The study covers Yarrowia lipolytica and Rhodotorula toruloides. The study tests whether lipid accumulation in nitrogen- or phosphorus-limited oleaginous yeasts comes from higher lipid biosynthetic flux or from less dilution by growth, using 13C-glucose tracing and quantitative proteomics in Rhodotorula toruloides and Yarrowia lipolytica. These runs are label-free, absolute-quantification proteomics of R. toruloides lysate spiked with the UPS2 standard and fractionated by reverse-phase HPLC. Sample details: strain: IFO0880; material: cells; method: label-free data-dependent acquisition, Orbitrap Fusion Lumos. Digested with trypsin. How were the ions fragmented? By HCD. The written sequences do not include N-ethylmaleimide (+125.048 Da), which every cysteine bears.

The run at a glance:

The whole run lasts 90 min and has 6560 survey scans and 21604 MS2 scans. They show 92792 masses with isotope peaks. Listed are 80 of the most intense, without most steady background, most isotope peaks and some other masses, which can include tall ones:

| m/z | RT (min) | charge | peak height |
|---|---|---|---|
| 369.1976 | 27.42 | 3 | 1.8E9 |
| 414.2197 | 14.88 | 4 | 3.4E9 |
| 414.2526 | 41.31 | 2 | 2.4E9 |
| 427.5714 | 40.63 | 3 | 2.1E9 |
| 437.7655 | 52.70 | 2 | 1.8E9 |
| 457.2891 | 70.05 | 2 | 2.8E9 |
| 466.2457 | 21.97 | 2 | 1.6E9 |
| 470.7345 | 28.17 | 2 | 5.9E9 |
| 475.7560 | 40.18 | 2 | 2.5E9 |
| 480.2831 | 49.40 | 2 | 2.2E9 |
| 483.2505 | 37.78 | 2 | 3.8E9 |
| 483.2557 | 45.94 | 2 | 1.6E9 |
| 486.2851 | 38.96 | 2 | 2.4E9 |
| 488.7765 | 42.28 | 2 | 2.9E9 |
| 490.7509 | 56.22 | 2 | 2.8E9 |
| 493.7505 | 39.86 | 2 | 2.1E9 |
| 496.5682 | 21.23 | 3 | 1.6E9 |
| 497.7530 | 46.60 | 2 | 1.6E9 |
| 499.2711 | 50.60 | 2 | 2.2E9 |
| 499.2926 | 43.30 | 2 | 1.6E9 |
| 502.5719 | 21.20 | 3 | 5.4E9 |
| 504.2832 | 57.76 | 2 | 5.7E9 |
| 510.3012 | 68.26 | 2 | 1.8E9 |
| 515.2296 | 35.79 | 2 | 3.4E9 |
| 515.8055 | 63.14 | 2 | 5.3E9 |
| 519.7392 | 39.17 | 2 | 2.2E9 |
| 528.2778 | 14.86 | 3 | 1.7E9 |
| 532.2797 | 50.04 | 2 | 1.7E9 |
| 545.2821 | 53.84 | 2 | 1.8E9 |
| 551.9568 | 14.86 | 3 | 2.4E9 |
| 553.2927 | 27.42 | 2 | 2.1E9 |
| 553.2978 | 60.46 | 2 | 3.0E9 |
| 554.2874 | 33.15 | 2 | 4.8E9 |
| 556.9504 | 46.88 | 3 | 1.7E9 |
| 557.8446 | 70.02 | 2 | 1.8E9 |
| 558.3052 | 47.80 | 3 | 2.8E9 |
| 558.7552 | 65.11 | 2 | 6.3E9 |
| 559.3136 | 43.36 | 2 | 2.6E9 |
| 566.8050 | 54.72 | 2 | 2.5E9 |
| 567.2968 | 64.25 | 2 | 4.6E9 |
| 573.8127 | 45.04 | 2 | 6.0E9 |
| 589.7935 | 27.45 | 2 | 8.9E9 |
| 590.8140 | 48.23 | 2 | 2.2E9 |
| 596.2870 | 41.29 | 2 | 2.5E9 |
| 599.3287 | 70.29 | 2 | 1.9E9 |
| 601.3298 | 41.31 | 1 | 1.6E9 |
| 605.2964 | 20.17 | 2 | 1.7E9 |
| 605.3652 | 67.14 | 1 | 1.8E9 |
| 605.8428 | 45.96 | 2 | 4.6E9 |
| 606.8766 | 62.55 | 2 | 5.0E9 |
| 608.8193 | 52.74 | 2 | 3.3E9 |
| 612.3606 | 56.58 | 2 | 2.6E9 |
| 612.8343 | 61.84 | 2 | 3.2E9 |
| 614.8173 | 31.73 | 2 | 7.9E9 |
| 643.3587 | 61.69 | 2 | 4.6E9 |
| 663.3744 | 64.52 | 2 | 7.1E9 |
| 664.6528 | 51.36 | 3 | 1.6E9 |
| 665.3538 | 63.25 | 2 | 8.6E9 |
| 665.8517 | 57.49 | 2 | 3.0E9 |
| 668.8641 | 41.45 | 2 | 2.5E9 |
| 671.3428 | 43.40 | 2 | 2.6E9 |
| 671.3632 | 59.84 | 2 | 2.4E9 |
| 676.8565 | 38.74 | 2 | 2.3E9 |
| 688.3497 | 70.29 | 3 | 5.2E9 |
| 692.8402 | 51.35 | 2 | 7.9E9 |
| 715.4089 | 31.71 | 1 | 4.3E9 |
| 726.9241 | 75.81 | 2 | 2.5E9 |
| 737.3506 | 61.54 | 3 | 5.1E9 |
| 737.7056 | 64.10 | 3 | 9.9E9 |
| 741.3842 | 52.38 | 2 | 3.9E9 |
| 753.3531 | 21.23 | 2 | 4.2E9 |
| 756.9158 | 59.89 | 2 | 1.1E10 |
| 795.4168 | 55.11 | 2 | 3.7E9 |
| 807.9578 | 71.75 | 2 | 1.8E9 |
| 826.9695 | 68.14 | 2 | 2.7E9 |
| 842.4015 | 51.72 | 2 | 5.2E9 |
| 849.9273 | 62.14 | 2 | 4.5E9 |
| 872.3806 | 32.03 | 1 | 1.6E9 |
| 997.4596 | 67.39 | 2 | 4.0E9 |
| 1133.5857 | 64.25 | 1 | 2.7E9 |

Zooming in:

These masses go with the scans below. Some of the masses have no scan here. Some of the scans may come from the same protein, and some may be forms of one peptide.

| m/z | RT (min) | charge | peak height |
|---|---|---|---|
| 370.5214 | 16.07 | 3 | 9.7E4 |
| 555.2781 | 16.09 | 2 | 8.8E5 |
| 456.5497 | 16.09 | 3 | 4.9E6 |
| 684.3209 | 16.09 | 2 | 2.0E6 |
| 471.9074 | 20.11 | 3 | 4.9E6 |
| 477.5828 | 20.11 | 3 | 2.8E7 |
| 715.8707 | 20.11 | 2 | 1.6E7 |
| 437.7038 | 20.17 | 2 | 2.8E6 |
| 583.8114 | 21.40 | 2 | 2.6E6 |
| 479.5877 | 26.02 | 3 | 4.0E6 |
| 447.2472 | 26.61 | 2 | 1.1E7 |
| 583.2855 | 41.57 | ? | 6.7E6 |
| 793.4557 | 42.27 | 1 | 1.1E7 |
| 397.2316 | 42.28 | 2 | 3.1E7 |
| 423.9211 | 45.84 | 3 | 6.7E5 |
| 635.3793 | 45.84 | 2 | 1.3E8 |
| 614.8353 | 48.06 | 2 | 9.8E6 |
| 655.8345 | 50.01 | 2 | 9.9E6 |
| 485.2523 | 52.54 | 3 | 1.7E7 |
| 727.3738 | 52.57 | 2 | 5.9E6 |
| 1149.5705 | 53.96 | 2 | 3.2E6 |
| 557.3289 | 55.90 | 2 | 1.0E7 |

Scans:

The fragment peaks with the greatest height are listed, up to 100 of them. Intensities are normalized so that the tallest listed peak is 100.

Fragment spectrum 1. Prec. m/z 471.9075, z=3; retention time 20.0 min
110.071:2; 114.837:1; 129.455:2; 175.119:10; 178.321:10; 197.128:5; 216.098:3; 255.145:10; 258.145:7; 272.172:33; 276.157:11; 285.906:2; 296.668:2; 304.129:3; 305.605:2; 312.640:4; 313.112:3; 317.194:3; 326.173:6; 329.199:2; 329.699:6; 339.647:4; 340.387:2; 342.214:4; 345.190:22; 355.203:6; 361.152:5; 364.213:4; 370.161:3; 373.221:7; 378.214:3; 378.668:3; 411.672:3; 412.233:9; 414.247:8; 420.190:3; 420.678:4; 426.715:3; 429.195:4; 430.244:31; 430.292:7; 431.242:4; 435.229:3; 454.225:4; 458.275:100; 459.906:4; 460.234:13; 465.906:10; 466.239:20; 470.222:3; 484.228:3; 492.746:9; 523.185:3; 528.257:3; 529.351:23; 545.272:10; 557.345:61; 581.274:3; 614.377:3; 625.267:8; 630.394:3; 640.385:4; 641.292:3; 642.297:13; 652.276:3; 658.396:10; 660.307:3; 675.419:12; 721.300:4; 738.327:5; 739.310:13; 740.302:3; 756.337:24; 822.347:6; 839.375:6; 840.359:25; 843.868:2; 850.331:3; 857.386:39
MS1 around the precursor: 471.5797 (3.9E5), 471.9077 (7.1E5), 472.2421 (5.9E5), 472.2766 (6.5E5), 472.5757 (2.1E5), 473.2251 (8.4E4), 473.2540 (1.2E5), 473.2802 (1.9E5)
Rank 1: RSTLVTNN(-17.03)DGTPR
Match probability: 70%
Not ruled out: RSTLVTN(-17.03)NDGTPR, 5%
Source protein: RHTO0S09e01882g1_1 (RHTO0S_09e01882g, A0A061B375), if the peptide is right
Interpreted peaks, taking the likeliest candidate:
175.12 → y1 +R
272.17 → y2 +P
373.22 → y3 +T
430.24 → y4 +G
545.27 → y5 +D
642.30 → y6 +N(-17.03)
756.34 → y7 +N
378.67 → y7^2
857.39 → y8 +T
429.20 → y8^2
345.19 → b3 +RST
458.28 → b4 +L
557.35 → b5 +V
658.40 → b6 +T
329.70 → b6^2
435.23 → b8^2 +NN(-17.03)
492.75 → b9^2 +D
255.15 → y2-NH3
355.20 → y3-H2O
412.23 → y4-H2O
625.27 → y6-NH3
312.64 → y6-H2O^2
738.33 → y7-H2O
739.31 → y7-NH3
370.16 → y7-NH3^2
839.38 → y8-H2O
840.36 → y8-NH3
420.19 → y8-H2O^2
420.68 → y8-NH3^2
470.22 → y9-NH3^2
640.39 → b6-H2O
378.21 → b7-NH3^2
426.72 → b8-NH3^2
484.23 → b9-NH3^2
317.19 → a3
529.35 → a5
630.39 → a6
465.91 → precursor-H2O^3
466.24 → precursor-NH3^3
216.10 → internal TN

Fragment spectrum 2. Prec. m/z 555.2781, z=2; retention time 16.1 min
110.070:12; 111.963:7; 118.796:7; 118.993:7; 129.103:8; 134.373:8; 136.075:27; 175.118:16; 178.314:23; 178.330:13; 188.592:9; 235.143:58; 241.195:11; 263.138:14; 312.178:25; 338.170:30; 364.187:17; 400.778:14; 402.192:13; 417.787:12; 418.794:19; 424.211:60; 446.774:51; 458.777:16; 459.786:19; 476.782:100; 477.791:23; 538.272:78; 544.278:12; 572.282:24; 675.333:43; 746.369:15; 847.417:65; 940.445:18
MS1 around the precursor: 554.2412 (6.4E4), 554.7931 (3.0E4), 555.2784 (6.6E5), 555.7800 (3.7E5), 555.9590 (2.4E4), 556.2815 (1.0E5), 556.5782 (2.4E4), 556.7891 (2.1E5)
Rank 1: YVTAHPEHR
Match probability: 99%
Source protein: Wbp11/ELF5/Saf1 N-terminal domain-containing protein (FGENESH: predicted gene_1.495, A0A0K3C4R6)
Interpreted peaks:
175.12 → y1 +R
312.18 → y2 +H
538.27 → y4 +PE
675.33 → y5 +H
338.17 → y5^2
746.37 → y6 +A
847.42 → y7 +T
424.21 → y7^2
263.14 → b2 +YV
364.19 → b3 +T
572.28 → b5 +AH
235.14 → a2
110.07 → imm(H)
136.08 → imm(Y)

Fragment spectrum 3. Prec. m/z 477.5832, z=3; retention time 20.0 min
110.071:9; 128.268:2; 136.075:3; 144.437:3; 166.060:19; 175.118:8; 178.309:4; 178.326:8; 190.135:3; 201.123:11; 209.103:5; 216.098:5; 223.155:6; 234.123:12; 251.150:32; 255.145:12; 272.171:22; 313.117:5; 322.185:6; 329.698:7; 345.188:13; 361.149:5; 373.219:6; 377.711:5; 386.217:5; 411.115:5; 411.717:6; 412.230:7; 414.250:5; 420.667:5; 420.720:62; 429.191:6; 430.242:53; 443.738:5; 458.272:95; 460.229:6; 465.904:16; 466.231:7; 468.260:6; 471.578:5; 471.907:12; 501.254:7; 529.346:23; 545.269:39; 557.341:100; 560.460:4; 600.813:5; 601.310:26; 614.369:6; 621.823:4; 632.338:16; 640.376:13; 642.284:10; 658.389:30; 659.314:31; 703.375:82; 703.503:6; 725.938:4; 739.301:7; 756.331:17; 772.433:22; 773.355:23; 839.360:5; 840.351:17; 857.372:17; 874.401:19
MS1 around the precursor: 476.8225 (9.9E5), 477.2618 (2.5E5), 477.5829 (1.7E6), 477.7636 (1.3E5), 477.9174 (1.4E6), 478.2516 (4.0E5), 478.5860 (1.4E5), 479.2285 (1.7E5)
Rank 1: RSTLVTNNDGTPR
Match probability: 99%
Source protein: RHTO0S09e01882g1_1 (RHTO0S_09e01882g, A0A061B375)
Interpreted peaks:
175.12 → y1 +R
272.17 → y2 +P
373.22 → y3 +T
430.24 → y4 +G
545.27 → y5 +D
659.31 → y6 +N
773.36 → y7 +N
874.40 → y8 +T
345.19 → b3 +RST
458.27 → b4 +L
557.34 → b5 +V
658.39 → b6 +T
329.70 → b6^2
772.43 → b7 +N
443.74 → b8^2 +N
501.25 → b9^2 +D
255.15 → y2-NH3
412.23 → y4-H2O
642.28 → y6-NH3
756.33 → y7-NH3
857.37 → y8-NH3
429.19 → y8-NH3^2
640.38 → b6-H2O
377.71 → b7-H2O^2
529.35 → a5
471.58 → precursor-H2O^3
471.91 → precursor-NH3^3
201.12 → internal VT
216.10 → internal TN

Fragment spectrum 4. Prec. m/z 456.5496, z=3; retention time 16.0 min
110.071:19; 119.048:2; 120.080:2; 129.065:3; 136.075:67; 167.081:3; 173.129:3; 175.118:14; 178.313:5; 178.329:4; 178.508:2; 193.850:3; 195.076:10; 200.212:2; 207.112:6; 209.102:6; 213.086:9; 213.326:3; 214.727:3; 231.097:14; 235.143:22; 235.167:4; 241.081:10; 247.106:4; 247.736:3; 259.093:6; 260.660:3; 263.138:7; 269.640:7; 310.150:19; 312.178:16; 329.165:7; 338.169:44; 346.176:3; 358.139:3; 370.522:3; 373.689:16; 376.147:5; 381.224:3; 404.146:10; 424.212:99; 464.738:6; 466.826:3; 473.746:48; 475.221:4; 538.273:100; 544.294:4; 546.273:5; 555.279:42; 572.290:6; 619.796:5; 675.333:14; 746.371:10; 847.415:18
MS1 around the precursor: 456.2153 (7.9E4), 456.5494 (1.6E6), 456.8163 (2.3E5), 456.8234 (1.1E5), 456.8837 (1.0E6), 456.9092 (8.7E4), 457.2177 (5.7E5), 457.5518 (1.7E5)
Against scan 2, this peptide measures about 258.09 Da heavier. The two peak together, so the shorter may have broken off the longer in the ion source. Recurring here: scan 2's y1, y2, y4, y5, y5^2, y6, y7 and y7^2.
Rank 1: EEYVTAHPEHR
Match probability: 99%
Source protein: Wbp11/ELF5/Saf1 N-terminal domain-containing protein (FGENESH: predicted gene_1.495, A0A0K3C4R6)
Interpreted peaks:
175.12 → y1 +R
312.18 → y2 +H
538.27 → y4 +PE
269.64 → y4^2
675.33 → y5 +H
338.17 → y5^2
746.37 → y6 +A
373.69 → y6^2
847.42 → y7 +T
424.21 → y7^2
473.75 → y8^2 +V
555.28 → y9^2 +Y
370.52 → y9^3
619.80 → y10^2 +E
259.09 → b2 +EE
329.17 → y5-H2O^2
464.74 → y8-H2O^2
546.27 → y9-H2O^2
241.08 → b2-H2O
404.15 → b3-H2O
231.10 → a2
209.10 → internal AH
235.14 → internal YV-CO
263.14 → internal YV
310.15 → internal TAH
110.07 → imm(H)
136.08 → imm(Y)

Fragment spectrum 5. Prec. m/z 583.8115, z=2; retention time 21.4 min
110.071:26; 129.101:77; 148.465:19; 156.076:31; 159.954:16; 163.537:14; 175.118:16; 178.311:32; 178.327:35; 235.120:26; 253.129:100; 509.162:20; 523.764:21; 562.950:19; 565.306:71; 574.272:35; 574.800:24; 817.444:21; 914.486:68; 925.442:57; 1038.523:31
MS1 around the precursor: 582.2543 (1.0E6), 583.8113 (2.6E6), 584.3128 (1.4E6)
Rank 1: KIDGTVTQAPH
Match probability: 90%
Source protein: Mechanosensitive ion channel protein (FGENESH: predicted gene_3.62, A0A0K3CB35)
Interpreted peaks:
156.08 → y1 +H
253.13 → y2 +P
925.44 → y9
1038.52 → y10 +I
914.49 → b9
235.12 → y2-H2O
574.80 → precursor-H2O^2
110.07 → imm(H)

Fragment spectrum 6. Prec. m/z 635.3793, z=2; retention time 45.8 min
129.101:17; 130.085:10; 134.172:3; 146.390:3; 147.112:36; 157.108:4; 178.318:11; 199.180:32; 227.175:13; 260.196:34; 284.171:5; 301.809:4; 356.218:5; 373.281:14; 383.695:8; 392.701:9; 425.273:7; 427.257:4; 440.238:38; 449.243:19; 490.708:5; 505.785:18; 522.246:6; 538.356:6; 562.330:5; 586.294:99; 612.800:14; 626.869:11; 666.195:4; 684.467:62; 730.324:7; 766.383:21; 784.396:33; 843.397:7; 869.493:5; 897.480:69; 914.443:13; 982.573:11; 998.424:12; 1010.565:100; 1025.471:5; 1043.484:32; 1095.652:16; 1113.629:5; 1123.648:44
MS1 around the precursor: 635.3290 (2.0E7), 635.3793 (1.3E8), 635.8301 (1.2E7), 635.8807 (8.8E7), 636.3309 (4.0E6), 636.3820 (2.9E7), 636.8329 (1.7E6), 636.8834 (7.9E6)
Rank 1: RQVSDPTLLIK
Match probability: 99%
Source protein: Mechanosensitive ion channel protein (FGENESH: predicted gene_3.62, A0A0K3CB35)
Interpreted peaks:
147.11 → y1 +K
260.20 → y2 +I
373.28 → y3 +L
684.47 → y6 +PTL
586.29 → b5
784.40 → b7 +PT
392.70 → b7^2
897.48 → b8 +L
449.24 → b8^2
1010.57 → b9 +L
505.79 → b9^2
1123.65 → b10 +I
562.33 → b10^2
129.10 → y1-H2O
130.09 → y1-NH3
869.49 → y8-NH3
766.38 → b7-H2O
383.70 → b7-H2O^2
440.24 → b8-H2O^2
982.57 → a9
1095.65 → a10
626.87 → precursor-NH3^2
199.18 → internal LL-CO
227.18 → internal LL
425.27 → internal PTLL

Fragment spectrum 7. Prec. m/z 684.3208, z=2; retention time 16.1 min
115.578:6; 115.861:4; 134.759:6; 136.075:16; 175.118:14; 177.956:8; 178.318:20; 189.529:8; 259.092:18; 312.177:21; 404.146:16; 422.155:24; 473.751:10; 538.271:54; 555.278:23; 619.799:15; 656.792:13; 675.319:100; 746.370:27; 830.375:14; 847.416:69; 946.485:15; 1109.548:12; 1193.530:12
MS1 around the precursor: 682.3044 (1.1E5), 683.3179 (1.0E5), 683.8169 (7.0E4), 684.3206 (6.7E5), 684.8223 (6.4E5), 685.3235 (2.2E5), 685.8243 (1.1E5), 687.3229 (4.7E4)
The same neutral mass as scan 4, at another charge and at about the same time. Recurring here: scan 4's y1, y2, y4, y6, y7, y8^2, y9^2 and y10^2.
Rank 1: EEYVTAHPEHR
Match probability: 99%
Source protein: Wbp11/ELF5/Saf1 N-terminal domain-containing protein (FGENESH: predicted gene_1.495, A0A0K3C4R6)
Interpreted peaks:
175.12 → y1 +R
312.18 → y2 +H
538.27 → y4 +PE
746.37 → y6 +AH
847.42 → y7 +T
946.49 → y8 +V
473.75 → y8^2
1109.55 → y9 +Y
555.28 → y9^2
619.80 → y10^2 +E
259.09 → b2 +EE
422.16 → b3 +Y
830.38 → b7
1193.53 → b10 +PEH
404.15 → b3-H2O
136.08 → imm(Y)

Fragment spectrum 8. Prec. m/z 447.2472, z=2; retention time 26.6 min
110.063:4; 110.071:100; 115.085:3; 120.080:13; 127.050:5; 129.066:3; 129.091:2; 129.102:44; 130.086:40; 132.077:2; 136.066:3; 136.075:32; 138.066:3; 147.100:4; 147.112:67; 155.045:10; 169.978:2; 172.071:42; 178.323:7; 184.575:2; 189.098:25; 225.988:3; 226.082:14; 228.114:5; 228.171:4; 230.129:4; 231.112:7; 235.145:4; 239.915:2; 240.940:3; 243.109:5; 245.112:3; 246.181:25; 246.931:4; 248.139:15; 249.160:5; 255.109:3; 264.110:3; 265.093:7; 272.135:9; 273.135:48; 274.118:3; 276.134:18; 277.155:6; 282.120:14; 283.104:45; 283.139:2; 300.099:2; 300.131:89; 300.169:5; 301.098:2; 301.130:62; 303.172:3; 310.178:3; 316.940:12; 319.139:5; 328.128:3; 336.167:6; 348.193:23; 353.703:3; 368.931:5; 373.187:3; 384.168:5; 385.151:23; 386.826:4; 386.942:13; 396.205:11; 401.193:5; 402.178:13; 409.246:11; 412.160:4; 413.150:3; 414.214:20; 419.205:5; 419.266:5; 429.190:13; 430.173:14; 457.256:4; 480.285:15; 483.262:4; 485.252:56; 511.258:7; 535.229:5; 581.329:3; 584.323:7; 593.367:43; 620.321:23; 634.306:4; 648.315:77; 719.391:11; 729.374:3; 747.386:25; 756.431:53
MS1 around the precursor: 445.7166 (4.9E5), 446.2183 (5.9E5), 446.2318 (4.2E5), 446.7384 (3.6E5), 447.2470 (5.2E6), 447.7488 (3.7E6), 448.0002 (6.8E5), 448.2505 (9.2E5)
Rank 1: HYIAYVK
Match probability: 99%
Source protein: Mechanosensitive ion channel protein (FGENESH: predicted gene_3.62, A0A0K3CB35)
Interpreted peaks:
147.11 → y1 +K
246.18 → y2 +V
409.25 → y3 +Y
480.29 → y4 +A
593.37 → y5 +I
756.43 → y6 +Y
301.13 → b2 +HY
414.21 → b3 +I
485.25 → b4 +A
648.32 → b5 +Y
747.39 → b6 +V
129.10 → y1-H2O
130.09 → y1-NH3
228.17 → y2-H2O
396.21 → b3-H2O
729.37 → b6-H2O
273.14 → a2
457.26 → a4
620.32 → a5
719.39 → a6
249.16 → internal YI-CO
277.16 → internal YI
348.19 → internal YIA
511.26 → internal YIAY
110.07 → imm(H)
136.08 → imm(Y)

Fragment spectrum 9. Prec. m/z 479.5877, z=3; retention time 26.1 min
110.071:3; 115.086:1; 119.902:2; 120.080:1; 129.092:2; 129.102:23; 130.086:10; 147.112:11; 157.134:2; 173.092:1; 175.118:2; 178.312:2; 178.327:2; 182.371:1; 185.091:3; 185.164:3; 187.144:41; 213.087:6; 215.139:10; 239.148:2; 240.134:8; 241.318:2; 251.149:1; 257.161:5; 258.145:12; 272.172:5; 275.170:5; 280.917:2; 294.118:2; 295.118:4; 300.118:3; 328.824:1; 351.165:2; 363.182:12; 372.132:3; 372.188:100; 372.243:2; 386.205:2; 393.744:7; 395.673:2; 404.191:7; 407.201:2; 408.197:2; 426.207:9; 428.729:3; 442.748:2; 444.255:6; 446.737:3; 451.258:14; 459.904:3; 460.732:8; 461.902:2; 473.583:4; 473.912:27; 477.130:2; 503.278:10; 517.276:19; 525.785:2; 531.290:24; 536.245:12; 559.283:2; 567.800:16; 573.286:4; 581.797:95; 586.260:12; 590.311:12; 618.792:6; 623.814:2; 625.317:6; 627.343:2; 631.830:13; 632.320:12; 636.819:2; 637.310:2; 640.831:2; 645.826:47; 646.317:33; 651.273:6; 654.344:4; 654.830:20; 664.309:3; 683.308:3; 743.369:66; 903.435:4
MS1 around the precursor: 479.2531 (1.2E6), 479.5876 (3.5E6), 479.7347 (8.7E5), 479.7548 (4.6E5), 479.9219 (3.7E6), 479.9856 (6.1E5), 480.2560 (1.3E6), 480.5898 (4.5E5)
Rank 1: RSYEDRIIEQK
Match probability: 99%
Source protein: Mechanosensitive ion channel protein (FGENESH: predicted gene_3.62, A0A0K3CB35)
Interpreted peaks:
147.11 → y1 +K
275.17 → y2 +Q
393.74 → y6^2
451.26 → y7^2 +D
640.83 → y10^2 +SYE
407.20 → b3 +RSY
536.25 → b4 +E
651.27 → b5 +D
404.19 → b6^2 +R
460.73 → b7^2 +I
517.28 → b8^2 +I
581.80 → b9^2 +E
645.83 → b10^2 +Q
129.10 → y1-H2O
130.09 → y1-NH3
257.16 → y2-H2O
258.15 → y2-NH3
386.21 → y3-H2O
442.75 → y7-NH3^2
631.83 → y10-H2O^2
632.32 → y10-NH3^2
395.67 → b6-NH3^2
903.44 → b7-NH3
573.29 → b9-NH3^2
636.82 → b10-H2O^2
637.31 → b10-NH3^2
473.58 → precursor-H2O^3
473.91 → precursor-NH3^3

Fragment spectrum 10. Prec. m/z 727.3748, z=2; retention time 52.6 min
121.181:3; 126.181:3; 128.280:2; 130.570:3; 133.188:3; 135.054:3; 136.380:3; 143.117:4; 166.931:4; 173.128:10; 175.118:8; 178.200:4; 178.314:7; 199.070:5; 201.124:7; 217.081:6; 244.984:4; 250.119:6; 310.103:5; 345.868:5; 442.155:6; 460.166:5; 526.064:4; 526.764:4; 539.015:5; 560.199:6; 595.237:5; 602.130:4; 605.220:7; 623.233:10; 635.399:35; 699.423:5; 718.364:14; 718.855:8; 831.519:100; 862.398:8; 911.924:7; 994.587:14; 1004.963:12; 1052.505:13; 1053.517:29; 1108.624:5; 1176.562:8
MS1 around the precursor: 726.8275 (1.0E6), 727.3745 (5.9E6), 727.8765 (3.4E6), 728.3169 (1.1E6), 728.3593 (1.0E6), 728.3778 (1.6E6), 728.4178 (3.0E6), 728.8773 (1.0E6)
Rank 1: ESENYPVPLHIR
Match probability: 99%
Source protein: AAA+ ATPase domain-containing protein (AAT19DRAFT_8764, A0A2T0AI63)
Interpreted peaks:
175.12 → y1 +R
635.40 → y5
831.52 → y7 +PV
994.59 → y8 +Y
1108.62 → y9 +N
217.08 → b2 +ES
460.17 → b4 +EN
623.23 → b5 +Y
199.07 → b2-H2O
442.16 → b4-H2O
605.22 → b5-H2O
595.24 → a5
718.36 → precursor-H2O^2
718.86 → precursor-NH3^2

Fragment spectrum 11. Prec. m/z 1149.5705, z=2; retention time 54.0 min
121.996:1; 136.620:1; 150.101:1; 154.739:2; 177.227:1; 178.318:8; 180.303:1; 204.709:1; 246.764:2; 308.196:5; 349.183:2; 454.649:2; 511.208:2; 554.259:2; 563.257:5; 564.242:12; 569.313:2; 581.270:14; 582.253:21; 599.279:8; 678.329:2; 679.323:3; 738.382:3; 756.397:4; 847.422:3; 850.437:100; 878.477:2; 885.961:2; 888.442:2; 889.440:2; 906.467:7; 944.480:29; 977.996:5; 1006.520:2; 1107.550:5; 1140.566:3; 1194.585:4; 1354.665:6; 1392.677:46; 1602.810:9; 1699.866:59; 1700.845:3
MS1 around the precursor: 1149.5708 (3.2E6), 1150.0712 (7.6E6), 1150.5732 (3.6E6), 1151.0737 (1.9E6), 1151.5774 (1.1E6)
Rank 1: ANTGPSAPPIPTSYPPASTAASSR
Match probability: 99%
Source protein: Mechanosensitive ion channel protein (FGENESH: predicted gene_3.62, A0A0K3CB35)
Interpreted peaks:
349.18 → y3 +SSR
847.42 → y9
944.48 → y10 +P
1107.55 → y11 +Y
1194.59 → y12 +S
1392.68 → y14 +PT
1602.81 → y16 +PI
1699.87 → y17 +P
850.44 → y17^2
885.96 → y18^2 +A
978.00 → y20^2 +PS
1006.52 → y21^2 +G
599.28 → b7
906.47 → b10 +PPI
1354.67 → b14
511.21 → b6-NH3
581.27 → b7-H2O
582.25 → b7-NH3
678.33 → b8-H2O
889.44 → b10-NH3
878.48 → a10
1140.57 → precursor-H2O^2
308.20 → internal PPI

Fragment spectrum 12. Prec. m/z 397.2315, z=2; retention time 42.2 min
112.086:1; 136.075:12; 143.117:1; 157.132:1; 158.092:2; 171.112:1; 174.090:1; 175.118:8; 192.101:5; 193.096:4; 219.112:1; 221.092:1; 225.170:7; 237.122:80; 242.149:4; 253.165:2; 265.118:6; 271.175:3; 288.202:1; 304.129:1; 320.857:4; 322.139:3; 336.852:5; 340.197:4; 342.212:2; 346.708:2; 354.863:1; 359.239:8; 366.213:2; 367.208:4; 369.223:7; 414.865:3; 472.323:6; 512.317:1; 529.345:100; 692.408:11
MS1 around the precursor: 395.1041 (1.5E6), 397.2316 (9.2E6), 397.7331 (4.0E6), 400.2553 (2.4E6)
Rank 1: TYGLAIR
Match probability: 99%
Source protein: RHTO0S09e01882g1_1 (RHTO0S_09e01882g, A0A061B375)
Interpreted peaks:
175.12 → y1 +R
288.20 → y2 +I
359.24 → y3 +A
472.32 → y4 +L
529.35 → y5 +G
692.41 → y6 +Y
346.71 → y6^2
265.12 → b2 +TY
322.14 → b3 +G
158.09 → y1-NH3
271.18 → y2-NH3
342.21 → y3-NH3
512.32 → y5-NH3
304.13 → b3-H2O
237.12 → a2
143.12 → internal GL-CO
171.11 → internal GL
193.10 → internal YG-CO
221.09 → internal YG
242.15 → internal GLA
112.09 → imm(R-NH3)
136.08 → imm(Y)

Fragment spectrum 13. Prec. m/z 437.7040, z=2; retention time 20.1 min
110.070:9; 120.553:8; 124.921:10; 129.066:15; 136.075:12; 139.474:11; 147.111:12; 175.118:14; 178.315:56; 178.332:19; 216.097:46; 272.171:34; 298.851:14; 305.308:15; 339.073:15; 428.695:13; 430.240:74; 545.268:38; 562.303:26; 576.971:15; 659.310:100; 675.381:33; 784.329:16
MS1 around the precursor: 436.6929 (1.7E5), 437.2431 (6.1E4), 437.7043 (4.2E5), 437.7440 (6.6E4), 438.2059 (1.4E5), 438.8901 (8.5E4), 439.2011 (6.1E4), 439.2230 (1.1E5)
Relative to scan 3, this peptide measures about 556.33 Da lighter. The peaks in common include scan 3's y1, y2, y4, y5 and y6. Shifted by that mass: scan 3's b7 to 216.10 (b2 here).
Rank 1: TNNDGTPR
Match probability: 99%
Source protein: RHTO0S09e01882g1_1 (RHTO0S_09e01882g, A0A061B375)
Interpreted peaks:
175.12 → y1 +R
272.17 → y2 +P
430.24 → y4 +GT
545.27 → y5 +D
659.31 → y6 +N
216.10 → b2 +TN
428.70 → precursor-H2O^2

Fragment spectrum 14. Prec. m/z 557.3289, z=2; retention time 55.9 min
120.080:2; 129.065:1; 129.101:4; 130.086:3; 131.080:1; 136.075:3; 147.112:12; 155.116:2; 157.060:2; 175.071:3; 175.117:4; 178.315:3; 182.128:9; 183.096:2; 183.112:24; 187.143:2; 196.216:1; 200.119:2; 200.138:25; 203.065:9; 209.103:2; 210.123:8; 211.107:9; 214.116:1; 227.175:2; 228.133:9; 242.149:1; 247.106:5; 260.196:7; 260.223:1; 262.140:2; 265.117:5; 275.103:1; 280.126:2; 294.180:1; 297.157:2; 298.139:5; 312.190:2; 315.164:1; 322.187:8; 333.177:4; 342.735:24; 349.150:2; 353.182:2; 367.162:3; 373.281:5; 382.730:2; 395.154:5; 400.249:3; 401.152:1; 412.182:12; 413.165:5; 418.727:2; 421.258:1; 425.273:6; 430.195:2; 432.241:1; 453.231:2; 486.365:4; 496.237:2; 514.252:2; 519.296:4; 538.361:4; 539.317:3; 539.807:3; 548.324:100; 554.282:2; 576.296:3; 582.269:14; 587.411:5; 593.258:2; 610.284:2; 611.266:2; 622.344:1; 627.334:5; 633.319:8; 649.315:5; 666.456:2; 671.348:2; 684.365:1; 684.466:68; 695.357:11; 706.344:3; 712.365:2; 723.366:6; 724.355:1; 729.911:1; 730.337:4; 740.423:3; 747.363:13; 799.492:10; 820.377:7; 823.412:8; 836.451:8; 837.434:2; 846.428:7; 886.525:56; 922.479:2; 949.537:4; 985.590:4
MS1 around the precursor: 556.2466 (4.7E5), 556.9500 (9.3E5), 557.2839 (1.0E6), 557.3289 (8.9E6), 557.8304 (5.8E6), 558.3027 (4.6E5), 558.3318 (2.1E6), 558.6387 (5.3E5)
Against scan 6, the neutral mass is about 156.10 Da lighter. Recurring here: that scan's y1, y2, y3 and y6. Moved by the same mass: scan 6's b5 to 430.20 (b4 here).
Rank 1: QVSDPTLLIK
Match probability: 99%
Source protein: Mechanosensitive ion channel protein (FGENESH: predicted gene_3.62, A0A0K3CB35)
Interpreted peaks:
147.11 → y1 +K
260.20 → y2 +I
373.28 → y3 +L
486.37 → y4 +L
587.41 → y5 +T
684.47 → y6 +P
342.74 → y6^2
799.49 → y7 +D
400.25 → y7^2
886.53 → y8 +S
985.59 → y9 +V
228.13 → b2 +QV
315.16 → b3 +S
430.20 → b4 +D
129.10 → y1-H2O
130.09 → y1-NH3
666.46 → y6-H2O
210.12 → b2-H2O
211.11 → b2-NH3
297.16 → b3-H2O
298.14 → b3-NH3
412.18 → b4-H2O
413.17 → b4-NH3
610.28 → b6-H2O
611.27 → b6-NH3
723.37 → b7-H2O
724.36 → b7-NH3
836.45 → b8-H2O
837.43 → b8-NH3
949.54 → b9-H2O
200.14 → a2
548.32 → precursor-H2O^2
175.07 → internal SD-CO
203.07 → internal SD
227.18 → internal LL
294.18 → internal PTL-H2O
312.19 → internal PTL
425.27 → internal PTLL
538.36 → internal PTLLI

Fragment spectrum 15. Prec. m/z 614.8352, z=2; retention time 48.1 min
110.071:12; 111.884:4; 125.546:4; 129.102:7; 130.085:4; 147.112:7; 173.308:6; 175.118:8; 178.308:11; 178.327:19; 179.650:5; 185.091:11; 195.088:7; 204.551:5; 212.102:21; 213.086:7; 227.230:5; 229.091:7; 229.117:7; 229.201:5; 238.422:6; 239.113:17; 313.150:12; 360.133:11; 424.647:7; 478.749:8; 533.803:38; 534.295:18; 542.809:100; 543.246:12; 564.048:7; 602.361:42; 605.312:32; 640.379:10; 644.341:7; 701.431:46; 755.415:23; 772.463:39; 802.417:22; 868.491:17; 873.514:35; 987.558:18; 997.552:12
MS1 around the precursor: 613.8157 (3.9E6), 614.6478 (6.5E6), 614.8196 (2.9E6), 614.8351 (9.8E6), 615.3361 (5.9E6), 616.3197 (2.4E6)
Rank 1: GSPNTAVSLNLR
Match probability: 99%
Source protein: BY PROTMAP: gi|472585368|gb|EMS22922.1| WD repeat protein [Rhodosporidium toruloides NP11] gi|647399522|emb|CDR44370.1| RHTO0S09e03180g1_1 [Rhodosporidium toruloides] (FGENESH: predicted gene_11.213, A0A0K3CRS0)
Interpreted peaks:
175.12 → y1 +R
602.36 → y5
701.43 → y6 +V
772.46 → y7 +A
873.51 → y8 +T
987.56 → y9 +N
542.81 → y10^2 +P
533.80 → y10-H2O^2
534.30 → y10-NH3^2
185.09 → internal SP
212.10 → internal PN
313.15 → internal PNT

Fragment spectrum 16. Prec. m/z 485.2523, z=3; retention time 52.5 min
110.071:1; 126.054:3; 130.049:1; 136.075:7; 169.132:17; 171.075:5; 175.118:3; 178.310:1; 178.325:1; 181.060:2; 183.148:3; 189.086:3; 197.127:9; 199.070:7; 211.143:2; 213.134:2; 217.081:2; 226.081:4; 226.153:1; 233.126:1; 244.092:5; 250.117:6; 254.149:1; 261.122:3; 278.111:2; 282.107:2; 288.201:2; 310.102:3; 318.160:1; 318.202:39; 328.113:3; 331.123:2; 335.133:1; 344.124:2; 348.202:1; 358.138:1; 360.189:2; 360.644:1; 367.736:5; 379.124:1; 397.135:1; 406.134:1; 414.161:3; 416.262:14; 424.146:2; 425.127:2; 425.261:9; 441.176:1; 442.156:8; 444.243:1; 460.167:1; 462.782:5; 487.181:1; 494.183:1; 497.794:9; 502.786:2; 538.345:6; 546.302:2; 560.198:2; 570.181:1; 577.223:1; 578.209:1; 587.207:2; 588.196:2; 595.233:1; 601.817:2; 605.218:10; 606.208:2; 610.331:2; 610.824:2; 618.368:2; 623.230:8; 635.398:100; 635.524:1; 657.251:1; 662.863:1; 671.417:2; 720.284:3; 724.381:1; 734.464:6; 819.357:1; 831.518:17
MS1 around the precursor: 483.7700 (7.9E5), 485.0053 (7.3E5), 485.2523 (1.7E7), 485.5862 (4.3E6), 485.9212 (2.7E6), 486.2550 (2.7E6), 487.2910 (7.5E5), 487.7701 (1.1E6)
The same neutral mass as scan 10, at another charge and at about the same time. The peaks in common include that scan's b2, b4, b5, y1, y5 and y7.
Rank 1: ESENYPVPLHIR
Match probability: 99%
Source protein: AAA+ ATPase domain-containing protein (AAT19DRAFT_8764, A0A2T0AI63)
Interpreted peaks:
175.12 → y1 +R
288.20 → y2 +I
425.26 → y3 +H
213.13 → y3^2
538.35 → y4 +L
635.40 → y5 +P
318.20 → y5^2
734.46 → y6 +V
367.74 → y6^2
831.52 → y7 +P
416.26 → y7^2
497.79 → y8^2 +Y
217.08 → b2 +ES
460.17 → b4 +EN
623.23 → b5 +Y
720.28 → b6 +P
819.36 → b7 +V
618.37 → y5-NH3
546.30 → y9-NH3^2
610.33 → y10-H2O^2
610.82 → y10-NH3^2
199.07 → b2-H2O
328.11 → b3-H2O
442.16 → b4-H2O
605.22 → b5-H2O
606.21 → b5-NH3
189.09 → a2
595.23 → a5
169.13 → internal PV-CO
183.15 → internal PL-CO
197.13 → internal PV
211.14 → internal PL
226.08 → internal EN-H2O
233.13 → internal YP-CO
244.09 → internal EN
250.12 → internal NY-CO
261.12 → internal YP
278.11 → internal NY
331.12 → internal SEN
348.20 → internal PLH
360.19 → internal YPV
494.18 → internal SENY
110.07 → imm(H)
136.08 → imm(Y)

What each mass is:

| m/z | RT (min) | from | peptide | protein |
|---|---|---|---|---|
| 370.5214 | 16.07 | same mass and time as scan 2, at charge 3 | YVTAHPEHR | Wbp11/ELF5/Saf1 N-terminal domain-containing protein (A0A0K3C4R6) |
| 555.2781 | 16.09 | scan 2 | YVTAHPEHR | Wbp11/ELF5/Saf1 N-terminal domain-containing protein (A0A0K3C4R6) |
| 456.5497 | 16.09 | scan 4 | EEYVTAHPEHR | Wbp11/ELF5/Saf1 N-terminal domain-containing protein (A0A0K3C4R6) |
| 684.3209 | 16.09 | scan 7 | EEYVTAHPEHR | Wbp11/ELF5/Saf1 N-terminal domain-containing protein (A0A0K3C4R6) |
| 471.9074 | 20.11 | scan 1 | RSTLVTNN(-17.03)DGTPR (uncertain) | RHTO0S09e01882g1_1 (A0A061B375), if the peptide is right |
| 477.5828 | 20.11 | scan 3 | RSTLVTNNDGTPR | RHTO0S09e01882g1_1 (A0A061B375) |
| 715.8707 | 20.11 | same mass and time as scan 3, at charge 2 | RSTLVTNNDGTPR | RHTO0S09e01882g1_1 (A0A061B375) |
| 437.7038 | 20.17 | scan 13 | TNNDGTPR | RHTO0S09e01882g1_1 (A0A061B375) |
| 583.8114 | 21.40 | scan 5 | KIDGTVTQAPH | Mechanosensitive ion channel protein (A0A0K3CB35) |
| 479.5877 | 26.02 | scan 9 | RSYEDRIIEQK | Mechanosensitive ion channel protein (A0A0K3CB35) |
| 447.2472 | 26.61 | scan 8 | HYIAYVK | Mechanosensitive ion channel protein (A0A0K3CB35) |
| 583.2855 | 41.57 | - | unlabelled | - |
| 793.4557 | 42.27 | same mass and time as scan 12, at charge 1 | TYGLAIR | RHTO0S09e01882g1_1 (A0A061B375) |
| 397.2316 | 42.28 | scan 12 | TYGLAIR | RHTO0S09e01882g1_1 (A0A061B375) |
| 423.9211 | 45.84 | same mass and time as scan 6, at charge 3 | RQVSDPTLLIK | Mechanosensitive ion channel protein (A0A0K3CB35) |
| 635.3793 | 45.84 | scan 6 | RQVSDPTLLIK | Mechanosensitive ion channel protein (A0A0K3CB35) |
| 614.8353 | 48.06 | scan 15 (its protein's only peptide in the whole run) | GSPNTAVSLNLR | BY PROTMAP: gi|472585368|gb|EMS22922.1| WD repeat protein [Rhodosporidium toruloides NP11] gi|647399522|emb|CDR44370.1| RHTO0S09e03180g1_1 [Rhodosporidium toruloides] (A0A0K3CRS0) (rests on one peptide) |
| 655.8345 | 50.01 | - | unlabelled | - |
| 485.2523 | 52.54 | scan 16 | ESENYPVPLHIR | AAA+ ATPase domain-containing protein (A0A2T0AI63) |
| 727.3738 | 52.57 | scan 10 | ESENYPVPLHIR | AAA+ ATPase domain-containing protein (A0A2T0AI63) |
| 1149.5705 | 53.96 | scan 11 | ANTGPSAPPIPTSYPPASTAASSR | Mechanosensitive ion channel protein (A0A0K3CB35) |
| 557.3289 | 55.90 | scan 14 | QVSDPTLLIK | Mechanosensitive ion channel protein (A0A0K3CB35) |

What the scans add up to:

- Scans 2, 4 and 7: 2 peptides of Wbp11/ELF5/Saf1 N-terminal domain-containing protein (FGENESH: predicted gene_1.495, A0A0K3C4R6). These scans cover residues 82-92 of its 474 residues.
- Scans 3, 12 and 13: 3 peptides of RHTO0S09e01882g1_1 (RHTO0S_09e01882g, A0A061B375). These scans cover residues 9-21 and 80-86 of its 278 residues. Scan 1 may belong here too.
- Scans 5, 6, 8, 9, 11 and 14: 6 peptides of Mechanosensitive ion channel protein (FGENESH: predicted gene_3.62, A0A0K3CB35). These scans cover residues 27-50, 391-397, 467-477, 510-520 and 740-750 of its 939 residues.